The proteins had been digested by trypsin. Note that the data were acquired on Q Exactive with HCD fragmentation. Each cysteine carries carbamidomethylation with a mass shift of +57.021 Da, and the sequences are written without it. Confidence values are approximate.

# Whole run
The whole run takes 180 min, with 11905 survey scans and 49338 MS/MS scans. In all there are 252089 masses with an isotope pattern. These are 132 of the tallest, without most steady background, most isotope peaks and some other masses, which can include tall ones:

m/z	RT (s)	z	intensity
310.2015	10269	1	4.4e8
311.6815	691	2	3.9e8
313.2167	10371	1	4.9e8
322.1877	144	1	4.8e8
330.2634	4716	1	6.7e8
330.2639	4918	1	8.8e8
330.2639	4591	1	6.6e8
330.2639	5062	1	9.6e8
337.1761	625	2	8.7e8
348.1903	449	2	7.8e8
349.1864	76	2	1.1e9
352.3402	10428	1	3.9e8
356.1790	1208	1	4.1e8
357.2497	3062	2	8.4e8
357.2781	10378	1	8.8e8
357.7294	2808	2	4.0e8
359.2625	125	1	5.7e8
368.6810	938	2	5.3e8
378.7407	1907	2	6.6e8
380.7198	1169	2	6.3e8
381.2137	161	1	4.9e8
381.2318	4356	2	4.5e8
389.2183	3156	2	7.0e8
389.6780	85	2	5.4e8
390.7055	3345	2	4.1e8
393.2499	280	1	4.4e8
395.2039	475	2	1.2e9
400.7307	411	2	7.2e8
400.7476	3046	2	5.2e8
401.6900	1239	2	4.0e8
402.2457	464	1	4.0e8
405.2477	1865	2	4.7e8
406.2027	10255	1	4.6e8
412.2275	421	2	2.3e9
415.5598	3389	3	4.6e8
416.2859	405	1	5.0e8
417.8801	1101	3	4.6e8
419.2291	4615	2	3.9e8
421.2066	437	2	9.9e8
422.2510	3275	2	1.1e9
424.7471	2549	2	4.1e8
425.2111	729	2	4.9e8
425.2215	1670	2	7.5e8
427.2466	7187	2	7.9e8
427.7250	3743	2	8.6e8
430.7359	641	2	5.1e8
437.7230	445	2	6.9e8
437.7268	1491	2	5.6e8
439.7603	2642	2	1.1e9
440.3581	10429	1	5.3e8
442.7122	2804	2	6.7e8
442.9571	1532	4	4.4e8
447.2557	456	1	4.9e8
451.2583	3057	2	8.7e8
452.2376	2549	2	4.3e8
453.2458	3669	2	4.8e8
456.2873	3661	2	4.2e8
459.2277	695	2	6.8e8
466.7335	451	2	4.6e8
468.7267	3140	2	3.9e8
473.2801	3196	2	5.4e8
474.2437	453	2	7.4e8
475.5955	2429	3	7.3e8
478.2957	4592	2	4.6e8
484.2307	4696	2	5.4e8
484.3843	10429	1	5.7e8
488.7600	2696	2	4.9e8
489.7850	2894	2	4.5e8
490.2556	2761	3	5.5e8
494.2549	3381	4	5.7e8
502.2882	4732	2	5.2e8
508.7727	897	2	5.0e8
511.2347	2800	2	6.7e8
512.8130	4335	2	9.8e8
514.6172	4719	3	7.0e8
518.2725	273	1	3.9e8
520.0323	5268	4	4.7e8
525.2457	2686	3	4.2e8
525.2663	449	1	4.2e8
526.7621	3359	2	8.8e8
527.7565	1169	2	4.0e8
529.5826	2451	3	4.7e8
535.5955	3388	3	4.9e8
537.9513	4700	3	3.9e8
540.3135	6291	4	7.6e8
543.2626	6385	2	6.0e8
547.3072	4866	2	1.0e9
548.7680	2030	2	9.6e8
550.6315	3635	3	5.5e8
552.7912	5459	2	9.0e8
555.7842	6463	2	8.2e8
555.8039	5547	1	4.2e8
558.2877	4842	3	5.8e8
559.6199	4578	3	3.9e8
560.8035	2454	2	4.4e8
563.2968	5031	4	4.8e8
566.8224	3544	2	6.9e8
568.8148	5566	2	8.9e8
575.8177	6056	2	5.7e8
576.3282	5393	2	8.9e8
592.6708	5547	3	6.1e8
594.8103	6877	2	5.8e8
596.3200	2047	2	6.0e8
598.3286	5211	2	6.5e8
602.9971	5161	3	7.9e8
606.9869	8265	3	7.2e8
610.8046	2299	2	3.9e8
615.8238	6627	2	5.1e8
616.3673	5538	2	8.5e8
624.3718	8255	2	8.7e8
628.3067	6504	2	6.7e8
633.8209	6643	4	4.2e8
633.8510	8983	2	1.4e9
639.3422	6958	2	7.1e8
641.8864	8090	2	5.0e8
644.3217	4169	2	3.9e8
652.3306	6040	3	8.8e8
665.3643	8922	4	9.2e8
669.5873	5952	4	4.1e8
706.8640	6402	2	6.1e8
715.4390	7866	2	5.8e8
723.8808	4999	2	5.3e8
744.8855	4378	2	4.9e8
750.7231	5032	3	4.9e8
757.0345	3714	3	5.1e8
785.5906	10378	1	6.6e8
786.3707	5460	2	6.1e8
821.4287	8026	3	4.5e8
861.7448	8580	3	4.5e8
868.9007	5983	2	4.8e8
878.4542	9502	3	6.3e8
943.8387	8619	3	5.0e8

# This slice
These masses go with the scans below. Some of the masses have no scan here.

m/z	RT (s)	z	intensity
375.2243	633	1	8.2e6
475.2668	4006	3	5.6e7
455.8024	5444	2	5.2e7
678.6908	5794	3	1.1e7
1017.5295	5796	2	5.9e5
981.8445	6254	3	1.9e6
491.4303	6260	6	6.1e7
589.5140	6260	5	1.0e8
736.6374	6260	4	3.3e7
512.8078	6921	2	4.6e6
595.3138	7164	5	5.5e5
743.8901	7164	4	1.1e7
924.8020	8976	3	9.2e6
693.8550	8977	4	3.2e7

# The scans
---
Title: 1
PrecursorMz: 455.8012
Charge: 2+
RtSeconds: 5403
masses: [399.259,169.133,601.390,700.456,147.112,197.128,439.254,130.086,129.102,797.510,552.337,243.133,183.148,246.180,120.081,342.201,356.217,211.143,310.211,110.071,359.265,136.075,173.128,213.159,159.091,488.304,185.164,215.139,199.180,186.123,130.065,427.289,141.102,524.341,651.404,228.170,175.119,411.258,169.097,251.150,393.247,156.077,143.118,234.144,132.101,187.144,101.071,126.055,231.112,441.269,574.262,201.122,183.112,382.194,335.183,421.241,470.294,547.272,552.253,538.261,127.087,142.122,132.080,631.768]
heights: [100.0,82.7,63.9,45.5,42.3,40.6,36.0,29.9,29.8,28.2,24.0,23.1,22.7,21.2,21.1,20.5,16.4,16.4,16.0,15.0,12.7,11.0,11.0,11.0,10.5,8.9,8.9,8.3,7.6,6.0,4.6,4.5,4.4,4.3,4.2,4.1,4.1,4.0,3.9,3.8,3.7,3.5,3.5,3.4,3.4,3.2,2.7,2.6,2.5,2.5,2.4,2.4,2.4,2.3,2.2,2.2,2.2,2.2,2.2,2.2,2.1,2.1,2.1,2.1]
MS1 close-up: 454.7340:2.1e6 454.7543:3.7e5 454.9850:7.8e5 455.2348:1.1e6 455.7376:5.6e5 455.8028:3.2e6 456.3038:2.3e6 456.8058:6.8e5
ID: LPVLEIVK, probability 99%
Explained peaks:
147.112 y1
246.180 y2
359.265 y3
488.304 y4
601.390 y5
700.456 y6
797.510 y7
399.259 y7++
211.143 b2
310.211 b3
552.337 b5
129.102 y1-H2O
130.086 y1-NH3
228.170 y2-H2O
470.294 y4-H2O
183.148 a2
524.341 a5
169.133 internal PV-CO
185.164 internal VL-CO
197.128 internal PV
213.159 internal VL
215.139 internal LE-CO
243.133 internal LE
342.201 internal VLE
356.217 internal LEI
439.254 internal PVLE
651.404 internal PVLEIV

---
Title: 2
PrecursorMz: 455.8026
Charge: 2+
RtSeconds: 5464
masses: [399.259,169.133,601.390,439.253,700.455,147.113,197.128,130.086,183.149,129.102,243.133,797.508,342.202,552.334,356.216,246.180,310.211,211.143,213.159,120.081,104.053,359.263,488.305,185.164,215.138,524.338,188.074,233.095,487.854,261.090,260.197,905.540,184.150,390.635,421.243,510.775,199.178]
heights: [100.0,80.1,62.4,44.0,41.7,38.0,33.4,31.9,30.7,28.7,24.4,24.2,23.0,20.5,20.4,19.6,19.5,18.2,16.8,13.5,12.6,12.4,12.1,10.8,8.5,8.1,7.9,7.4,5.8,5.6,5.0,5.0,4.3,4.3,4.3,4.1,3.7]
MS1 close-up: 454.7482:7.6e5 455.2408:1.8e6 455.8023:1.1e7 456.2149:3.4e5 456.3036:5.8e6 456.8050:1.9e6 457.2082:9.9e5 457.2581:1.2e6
Same precursor as scan 1. The peaks in common include scan 1's y1, y2, y3, y4, y5, y6, y7 and y7++.
ID: LPVLEIVK, probability 99%
Explained peaks:
147.113 y1
246.180 y2
359.263 y3
488.305 y4
601.390 y5
700.455 y6
797.508 y7
399.259 y7++
211.143 b2
310.211 b3
552.334 b5
129.102 y1-H2O
130.086 y1-NH3
183.149 a2
524.338 a5
169.133 internal PV-CO
185.164 internal VL-CO
197.128 internal PV
213.159 internal VL
215.138 internal LE-CO
243.133 internal LE
342.202 internal VLE
356.216 internal LEI
439.253 internal PVLE
184.150 a2 M+1

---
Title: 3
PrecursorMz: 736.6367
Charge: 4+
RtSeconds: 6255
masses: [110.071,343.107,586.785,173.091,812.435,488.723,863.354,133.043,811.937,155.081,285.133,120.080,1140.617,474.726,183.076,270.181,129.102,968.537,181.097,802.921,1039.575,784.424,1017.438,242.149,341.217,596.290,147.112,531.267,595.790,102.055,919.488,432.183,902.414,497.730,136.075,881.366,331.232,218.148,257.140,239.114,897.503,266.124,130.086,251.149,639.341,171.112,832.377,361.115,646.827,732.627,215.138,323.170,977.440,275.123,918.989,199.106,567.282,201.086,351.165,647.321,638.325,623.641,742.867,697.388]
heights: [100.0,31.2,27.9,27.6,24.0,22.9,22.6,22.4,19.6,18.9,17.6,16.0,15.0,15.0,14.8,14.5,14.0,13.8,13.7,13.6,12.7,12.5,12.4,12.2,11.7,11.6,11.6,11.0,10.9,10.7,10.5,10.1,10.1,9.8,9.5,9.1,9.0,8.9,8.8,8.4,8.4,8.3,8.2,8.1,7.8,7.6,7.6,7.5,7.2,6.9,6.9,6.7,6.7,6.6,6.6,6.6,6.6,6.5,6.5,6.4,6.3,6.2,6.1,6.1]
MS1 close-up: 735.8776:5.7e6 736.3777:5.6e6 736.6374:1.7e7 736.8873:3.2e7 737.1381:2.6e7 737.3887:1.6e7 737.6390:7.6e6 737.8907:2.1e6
ID: EACVFHHLITLPTFHTAALSTHQLAK, probability 99%
Explained peaks:
147.112 y1
218.148 y2
331.232 y3
697.388 y6
784.424 y7
897.503 y8
968.537 y9
1039.575 y10
1140.617 y11
639.341 y12++
811.937 y15++
918.989 y17++
201.086 b2
361.115 b3
881.366 b7
497.730 b8++
129.102 y1-H2O
130.086 y1-NH3
802.921 y15-H2O++
183.076 b2-H2O
343.107 b3-H2O
863.354 b7-H2O
432.183 b7-H2O++
488.723 b8-H2O++
595.790 b10-H2O++
102.055 a1
173.091 a2
171.112 internal PT-CO
181.097 internal PT-H2O
199.106 internal PT
215.138 internal IT
239.114 internal HT
242.149 internal QL
251.149 internal HL
257.140 internal FH-CO
266.124 internal HQ
275.123 internal HH
285.133 internal FH
110.071 Imm-H
120.080 Imm-F
133.043 Imm-C(cam)
596.290 b10-H2O++ M+1
812.435 y15++ M+1
919.488 y17++ M+1

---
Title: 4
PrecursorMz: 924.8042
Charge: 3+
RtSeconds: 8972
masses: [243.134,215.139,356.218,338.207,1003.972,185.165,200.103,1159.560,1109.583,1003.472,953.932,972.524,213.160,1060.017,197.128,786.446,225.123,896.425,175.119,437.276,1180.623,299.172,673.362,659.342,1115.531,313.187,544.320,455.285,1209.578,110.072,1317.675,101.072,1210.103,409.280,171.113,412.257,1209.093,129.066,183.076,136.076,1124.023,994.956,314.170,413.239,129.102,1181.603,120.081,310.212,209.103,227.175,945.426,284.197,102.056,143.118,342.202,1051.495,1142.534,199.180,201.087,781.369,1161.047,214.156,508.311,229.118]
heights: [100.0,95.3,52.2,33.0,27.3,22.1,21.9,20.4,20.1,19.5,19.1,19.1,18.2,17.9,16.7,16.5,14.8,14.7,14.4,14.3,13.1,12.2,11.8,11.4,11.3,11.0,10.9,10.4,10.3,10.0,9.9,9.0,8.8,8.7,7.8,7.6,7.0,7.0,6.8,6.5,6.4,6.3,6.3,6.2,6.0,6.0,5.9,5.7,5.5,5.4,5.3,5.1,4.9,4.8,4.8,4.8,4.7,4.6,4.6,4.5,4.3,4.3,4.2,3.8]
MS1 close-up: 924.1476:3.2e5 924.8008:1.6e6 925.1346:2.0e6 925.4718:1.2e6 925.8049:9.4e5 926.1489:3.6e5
ID: EILVAQLVDTEEDHAHWLEQQLR, probability 99%
Explained peaks:
175.119 y1
544.320 y4
673.362 y5
786.446 y6
972.524 y7
1109.583 y8
1180.623 y9
1317.675 y10
659.342 y10++
896.425 y14++
953.932 y15++
1003.472 y16++
1060.017 y17++
1159.560 y19++
1209.093 y20++
243.134 b2
356.218 b3
455.285 b4
945.426 y15-NH3++
994.956 y16-NH3++
1051.495 y17-NH3++
1115.531 y18-NH3++
225.123 b2-H2O
338.207 b3-H2O
437.276 b4-H2O
508.311 b5-H2O
102.056 a1
215.139 a2
143.118 internal VA-CO
171.113 internal VA
185.165 internal LV-CO
199.180 internal IL-CO
200.103 internal AQ
209.103 internal HA
213.160 internal LV
227.175 internal IL
284.197 internal LVA
299.172 internal VAQ
313.187 internal AQL
412.257 internal LVAQ
101.072 Imm-Q
110.072 Imm-H
1003.972 y16++ M+1

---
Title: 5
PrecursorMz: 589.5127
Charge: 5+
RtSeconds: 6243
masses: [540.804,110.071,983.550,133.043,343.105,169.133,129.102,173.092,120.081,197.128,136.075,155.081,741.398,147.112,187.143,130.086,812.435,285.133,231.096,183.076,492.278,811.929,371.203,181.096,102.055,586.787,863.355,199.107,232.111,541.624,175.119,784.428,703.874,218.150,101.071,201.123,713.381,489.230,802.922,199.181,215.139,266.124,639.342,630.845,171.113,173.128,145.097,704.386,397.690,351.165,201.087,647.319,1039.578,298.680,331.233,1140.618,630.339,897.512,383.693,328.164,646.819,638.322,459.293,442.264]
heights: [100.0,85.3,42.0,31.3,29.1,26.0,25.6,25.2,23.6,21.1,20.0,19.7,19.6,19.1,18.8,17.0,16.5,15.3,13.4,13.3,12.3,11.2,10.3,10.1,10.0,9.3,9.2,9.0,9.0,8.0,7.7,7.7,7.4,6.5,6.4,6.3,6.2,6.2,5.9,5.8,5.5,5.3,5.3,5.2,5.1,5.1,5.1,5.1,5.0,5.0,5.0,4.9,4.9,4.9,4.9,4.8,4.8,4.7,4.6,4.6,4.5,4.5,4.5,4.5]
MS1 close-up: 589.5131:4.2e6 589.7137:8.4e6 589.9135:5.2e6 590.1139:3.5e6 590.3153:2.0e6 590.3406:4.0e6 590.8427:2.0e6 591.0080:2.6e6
Same neutral mass as scan 3, in a different charge state and at about the same time. Recurring here: that scan's y2, y3, y7, y8, y10, y11, y12++ and y15++.
ID: EACVFHHLITLPTFHTAALSTHQLAK, probability 90%
Explained peaks:
147.112 y1
218.150 y2
331.233 y3
459.293 y4
298.680 y5++
784.428 y7
897.512 y8
1039.578 y10
1140.618 y11
639.342 y12++
811.929 y15++
541.624 y15+++
201.087 b2
129.102 y1-H2O
130.086 y1-NH3
201.123 y2-NH3
442.264 y4-NH3
630.339 y12-H2O++
630.845 y12-NH3++
703.874 y13-H2O++
704.386 y13-NH3++
802.922 y15-H2O++
183.076 b2-H2O
343.105 b3-H2O
863.355 b7-H2O
102.055 a1
173.092 a2
101.071 Imm-Q
110.071 Imm-H
120.081 Imm-F
133.043 Imm-C(cam)
812.435 y15++ M+1

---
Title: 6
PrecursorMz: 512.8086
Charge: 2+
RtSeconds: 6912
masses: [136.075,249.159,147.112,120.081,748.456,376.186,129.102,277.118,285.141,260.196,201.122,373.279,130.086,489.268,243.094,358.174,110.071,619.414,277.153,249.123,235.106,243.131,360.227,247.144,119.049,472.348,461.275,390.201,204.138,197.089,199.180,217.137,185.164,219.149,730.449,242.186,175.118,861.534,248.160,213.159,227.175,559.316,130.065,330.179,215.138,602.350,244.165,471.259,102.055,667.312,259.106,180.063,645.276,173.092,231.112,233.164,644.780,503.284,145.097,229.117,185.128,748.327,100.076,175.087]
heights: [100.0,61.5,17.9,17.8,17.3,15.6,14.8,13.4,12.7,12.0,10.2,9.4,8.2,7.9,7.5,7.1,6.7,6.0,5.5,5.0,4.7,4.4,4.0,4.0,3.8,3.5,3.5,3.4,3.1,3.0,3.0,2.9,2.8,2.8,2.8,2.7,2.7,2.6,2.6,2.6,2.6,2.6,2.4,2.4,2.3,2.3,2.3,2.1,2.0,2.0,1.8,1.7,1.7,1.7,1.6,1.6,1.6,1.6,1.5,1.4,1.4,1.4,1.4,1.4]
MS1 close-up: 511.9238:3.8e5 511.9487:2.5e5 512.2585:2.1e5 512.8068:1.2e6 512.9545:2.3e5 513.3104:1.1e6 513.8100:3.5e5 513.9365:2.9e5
ID: YIEFVLLK, probability 99%
Explained peaks:
147.112 y1
260.196 y2
373.279 y3
472.348 y4
619.414 y5
748.456 y6
861.534 y7
277.153 b2
129.102 y1-H2O
130.086 y1-NH3
242.186 y2-H2O
730.449 y6-H2O
249.159 a2
185.164 internal VL-CO
199.180 internal LL-CO
213.159 internal VL
215.138 internal IE-CO
219.149 internal FV-CO
227.175 internal LL
243.131 internal IE
247.144 internal FV
249.123 internal EF-CO
259.106 internal EF-H2O
277.118 internal EF
358.174 internal EFV-H2O
360.227 internal FVL
376.186 internal EFV
390.201 internal IEF
489.268 internal IEFV
102.055 Imm-E
120.081 Imm-F
136.075 Imm-Y

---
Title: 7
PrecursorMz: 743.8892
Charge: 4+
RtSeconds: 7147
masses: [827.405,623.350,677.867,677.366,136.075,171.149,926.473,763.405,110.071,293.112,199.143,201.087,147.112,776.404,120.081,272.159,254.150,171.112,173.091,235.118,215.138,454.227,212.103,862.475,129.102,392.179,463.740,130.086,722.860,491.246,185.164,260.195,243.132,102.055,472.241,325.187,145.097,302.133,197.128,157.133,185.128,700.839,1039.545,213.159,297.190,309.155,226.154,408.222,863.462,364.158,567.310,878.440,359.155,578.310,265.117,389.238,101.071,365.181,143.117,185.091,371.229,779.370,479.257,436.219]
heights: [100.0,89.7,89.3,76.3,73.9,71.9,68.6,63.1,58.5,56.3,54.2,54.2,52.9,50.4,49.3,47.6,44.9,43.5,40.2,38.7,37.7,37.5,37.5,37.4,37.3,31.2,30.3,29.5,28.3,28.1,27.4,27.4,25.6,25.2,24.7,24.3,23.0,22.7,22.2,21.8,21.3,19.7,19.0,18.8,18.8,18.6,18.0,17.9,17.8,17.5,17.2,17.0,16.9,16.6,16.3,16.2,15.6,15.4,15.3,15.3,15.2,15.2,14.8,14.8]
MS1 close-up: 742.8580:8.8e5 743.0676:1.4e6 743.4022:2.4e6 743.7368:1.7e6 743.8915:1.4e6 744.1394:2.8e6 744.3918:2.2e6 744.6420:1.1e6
ID: LGTAEIESALVSHPSVAEAAIVGM(+15.99)PHELK, probability 90%
Explained peaks:
147.112 y1
260.195 y2
389.238 y3
623.350 y5
827.405 y7
926.473 y8
463.740 y8++
171.112 b2
272.159 b3
472.241 b5
129.102 y1-H2O
130.086 y1-NH3
371.229 y3-H2O
763.405 y7-CH4SO
862.475 y8-CH4SO
254.150 b3-H2O
325.187 b4-H2O
454.227 b5-H2O
567.310 b6-H2O
143.117 a2
302.133 internal TAE
359.155 internal GTAE
364.158 internal PHE
102.055 Imm-E
110.071 Imm-H

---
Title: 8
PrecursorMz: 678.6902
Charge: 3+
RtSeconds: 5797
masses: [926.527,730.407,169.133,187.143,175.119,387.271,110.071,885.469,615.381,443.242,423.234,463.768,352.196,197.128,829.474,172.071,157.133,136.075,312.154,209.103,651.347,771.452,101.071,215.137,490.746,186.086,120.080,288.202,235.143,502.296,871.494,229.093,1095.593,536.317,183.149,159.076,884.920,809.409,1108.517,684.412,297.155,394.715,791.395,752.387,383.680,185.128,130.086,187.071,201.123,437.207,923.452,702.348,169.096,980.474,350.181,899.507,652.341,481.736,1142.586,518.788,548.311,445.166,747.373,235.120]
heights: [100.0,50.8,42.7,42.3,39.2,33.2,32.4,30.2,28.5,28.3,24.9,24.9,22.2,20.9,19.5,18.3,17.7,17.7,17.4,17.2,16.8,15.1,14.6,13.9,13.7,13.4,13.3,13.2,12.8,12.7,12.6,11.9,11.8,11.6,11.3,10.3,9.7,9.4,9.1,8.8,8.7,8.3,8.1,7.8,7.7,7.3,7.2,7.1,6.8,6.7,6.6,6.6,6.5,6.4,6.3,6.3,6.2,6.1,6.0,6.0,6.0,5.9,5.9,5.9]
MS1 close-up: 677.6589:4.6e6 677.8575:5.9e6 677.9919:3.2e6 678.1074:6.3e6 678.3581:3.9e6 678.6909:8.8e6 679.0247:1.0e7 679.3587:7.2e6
ID: TLHAIDTGNGQPVDIDVLR, probability 99%
Explained peaks:
175.119 y1
288.202 y2
387.271 y3
502.296 y4
615.381 y5
730.407 y6
829.474 y7
926.527 y8
463.768 y8++
215.137 b2
352.196 b3
423.234 b4
536.317 b5
651.347 b6
752.387 b7
809.409 b8
923.452 b9
980.474 b10
490.746 b10++
518.788 y9-H2O++
197.128 b2-H2O
791.395 b8-H2O
481.736 b10-H2O++
187.143 a2
157.133 internal AI-CO
159.076 internal TG
172.071 internal GN
185.128 internal AI
186.086 internal GQ
209.103 internal HA
229.093 internal GNG
312.154 internal PVD
101.071 Imm-Q
110.071 Imm-H

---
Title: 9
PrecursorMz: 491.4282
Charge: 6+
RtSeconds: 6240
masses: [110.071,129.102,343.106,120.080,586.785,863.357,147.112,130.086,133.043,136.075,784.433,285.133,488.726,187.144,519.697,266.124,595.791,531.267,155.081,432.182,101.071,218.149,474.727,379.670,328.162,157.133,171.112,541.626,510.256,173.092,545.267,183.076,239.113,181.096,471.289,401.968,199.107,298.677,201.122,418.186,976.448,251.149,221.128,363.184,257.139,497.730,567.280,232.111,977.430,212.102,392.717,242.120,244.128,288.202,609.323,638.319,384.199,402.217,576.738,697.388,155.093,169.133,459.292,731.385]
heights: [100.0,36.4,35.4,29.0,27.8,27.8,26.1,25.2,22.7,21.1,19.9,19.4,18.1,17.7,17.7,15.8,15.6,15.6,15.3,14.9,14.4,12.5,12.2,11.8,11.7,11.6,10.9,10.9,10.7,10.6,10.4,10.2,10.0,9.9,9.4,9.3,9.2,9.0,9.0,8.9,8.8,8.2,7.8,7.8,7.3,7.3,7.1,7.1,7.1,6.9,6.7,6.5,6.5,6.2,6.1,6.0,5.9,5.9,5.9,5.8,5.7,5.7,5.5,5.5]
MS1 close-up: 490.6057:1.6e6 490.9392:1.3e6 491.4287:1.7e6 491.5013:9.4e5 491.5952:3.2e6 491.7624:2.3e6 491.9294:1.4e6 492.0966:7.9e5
The same neutral mass as scan 5, in a different charge state and at about the same time. The peaks in common include scan 5's y1, y2, y4, y5++, y7 and y15+++.
ID: EACVFHHLITLPTFHTAALSTHQLAK, probability 90%
Explained peaks:
147.112 y1
218.149 y2
459.292 y4
298.677 y5++
697.388 y6
784.433 y7
392.717 y7++
541.626 y15+++
497.730 b8++
129.102 y1-H2O
130.086 y1-NH3
201.122 y2-NH3
384.199 y7-NH3++
183.076 b2-H2O
343.106 b3-H2O
863.357 b7-H2O
432.182 b7-H2O++
976.448 b8-H2O
488.726 b8-H2O++
545.267 b9-H2O++
595.791 b10-H2O++
173.092 a2
171.112 internal PT-CO
181.096 internal PT-H2O
199.107 internal PT
239.113 internal HT
244.128 internal TAA
251.149 internal HL
257.139 internal FH-CO
266.124 internal HQ
285.133 internal FH
101.071 Imm-Q
110.071 Imm-H
120.080 Imm-F
133.043 Imm-C(cam)

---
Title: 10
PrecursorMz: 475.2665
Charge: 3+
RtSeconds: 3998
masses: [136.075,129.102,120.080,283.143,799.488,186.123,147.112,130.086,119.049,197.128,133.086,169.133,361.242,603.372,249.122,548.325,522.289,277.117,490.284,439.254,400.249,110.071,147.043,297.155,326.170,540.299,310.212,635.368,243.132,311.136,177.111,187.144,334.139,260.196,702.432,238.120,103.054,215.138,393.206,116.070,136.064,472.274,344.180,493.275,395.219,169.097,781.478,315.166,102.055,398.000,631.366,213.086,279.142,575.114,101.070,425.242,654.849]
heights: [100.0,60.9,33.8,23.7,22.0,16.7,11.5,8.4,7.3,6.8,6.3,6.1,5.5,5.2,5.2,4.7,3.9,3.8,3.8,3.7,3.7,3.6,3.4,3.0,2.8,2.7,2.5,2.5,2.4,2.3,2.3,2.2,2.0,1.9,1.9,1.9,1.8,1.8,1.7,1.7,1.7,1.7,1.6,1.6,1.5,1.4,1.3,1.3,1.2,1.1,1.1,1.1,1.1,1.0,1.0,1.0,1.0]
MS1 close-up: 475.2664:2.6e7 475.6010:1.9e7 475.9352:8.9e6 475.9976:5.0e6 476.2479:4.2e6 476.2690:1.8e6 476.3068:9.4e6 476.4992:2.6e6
ID: YFEGKPVIETIK, probability 99%
Explained peaks:
147.112 y1
260.196 y2
361.242 y3
490.284 y4
603.372 y5
702.432 y6
799.488 y7
400.249 y7++
311.136 b2
129.102 y1-H2O
130.086 y1-NH3
472.274 y4-H2O
781.478 y7-H2O
548.325 y10-H2O++
283.143 a2
169.133 internal PV-CO
186.123 internal GK
187.144 internal TI-CO
197.128 internal PV
215.138 internal TI
243.132 internal IE
249.122 internal FE-CO
277.117 internal FE
297.155 internal EGK-H2O
310.212 internal PVI
315.166 internal EGK
326.170 internal IET-H2O
334.139 internal FEG
344.180 internal IET
439.254 internal PVIE
540.299 internal PVIET
102.055 Imm-E
120.080 Imm-F
136.075 Imm-Y

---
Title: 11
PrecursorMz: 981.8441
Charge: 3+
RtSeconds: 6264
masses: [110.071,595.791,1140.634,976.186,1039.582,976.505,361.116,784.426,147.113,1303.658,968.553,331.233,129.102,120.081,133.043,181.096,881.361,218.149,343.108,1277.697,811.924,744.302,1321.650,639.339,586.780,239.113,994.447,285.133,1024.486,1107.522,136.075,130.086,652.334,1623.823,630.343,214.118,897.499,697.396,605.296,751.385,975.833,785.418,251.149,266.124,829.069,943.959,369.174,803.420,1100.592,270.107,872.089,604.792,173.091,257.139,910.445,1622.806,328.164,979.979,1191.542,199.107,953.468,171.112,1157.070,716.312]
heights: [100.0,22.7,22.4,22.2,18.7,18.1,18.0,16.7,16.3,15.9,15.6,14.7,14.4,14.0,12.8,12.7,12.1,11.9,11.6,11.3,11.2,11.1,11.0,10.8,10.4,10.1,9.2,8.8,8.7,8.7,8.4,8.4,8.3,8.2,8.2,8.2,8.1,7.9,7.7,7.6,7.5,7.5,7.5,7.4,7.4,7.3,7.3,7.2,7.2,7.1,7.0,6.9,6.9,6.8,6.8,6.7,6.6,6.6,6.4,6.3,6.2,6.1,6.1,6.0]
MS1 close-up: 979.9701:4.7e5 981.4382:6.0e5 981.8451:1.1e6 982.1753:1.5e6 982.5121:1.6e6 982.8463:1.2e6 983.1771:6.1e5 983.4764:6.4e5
The same neutral mass as scan 3, in a different charge state and at about the same time. The peaks in common include scan 3's y6, y7, y8, y9, y10, y11, y12++ and y15++.
ID: EACVFHHLITLPTFHTAALSTHQLAK, probability 99%
Explained peaks:
147.113 y1
218.149 y2
331.233 y3
697.396 y6
784.426 y7
897.499 y8
968.553 y9
1039.582 y10
1140.634 y11
1277.697 y12
639.339 y12++
811.924 y15++
1100.592 y20++
361.116 b3
744.302 b6
881.361 b7
994.447 b8
1107.522 b9
604.792 b10++
1321.650 b11
129.102 y1-H2O
130.086 y1-NH3
630.343 y12-H2O++
803.420 y15-NH3++
343.108 b3-H2O
595.791 b10-H2O++
1303.658 b11-H2O
652.334 b11-H2O++
751.385 b13-H2O++
943.959 b16-H2O++
173.091 a2
716.312 a6
975.833 prec-H2O+++
976.186 prec-NH3+++
171.112 internal PT-CO
181.096 internal PT-H2O
199.107 internal PT
239.113 internal HT
251.149 internal HL
257.139 internal FH-CO
266.124 internal HQ
285.133 internal FH
110.071 Imm-H
120.081 Imm-F
133.043 Imm-C(cam)
605.296 b10++ M+1

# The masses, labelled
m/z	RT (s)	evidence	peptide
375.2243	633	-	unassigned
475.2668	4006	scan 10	YFEGKPVIETIK
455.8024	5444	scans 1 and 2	LPVLEIVK
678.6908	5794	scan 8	TLHAIDTGNGQPVDIDVLR
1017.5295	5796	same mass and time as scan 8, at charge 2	TLHAIDTGNGQPVDIDVLR
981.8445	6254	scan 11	EACVFHHLITLPTFHTAALSTHQLAK
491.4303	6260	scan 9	EACVFHHLITLPTFHTAALSTHQLAK
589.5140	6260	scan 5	EACVFHHLITLPTFHTAALSTHQLAK
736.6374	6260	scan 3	EACVFHHLITLPTFHTAALSTHQLAK
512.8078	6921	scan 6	YIEFVLLK
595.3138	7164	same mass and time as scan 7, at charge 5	LGTAEIESALVSHPSVAEAAIVGM(+15.99)PHELK
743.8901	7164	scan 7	LGTAEIESALVSHPSVAEAAIVGM(+15.99)PHELK
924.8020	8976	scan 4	EILVAQLVDTEEDHAHWLEQQLR
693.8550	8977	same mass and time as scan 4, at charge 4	EILVAQLVDTEEDHAHWLEQQLR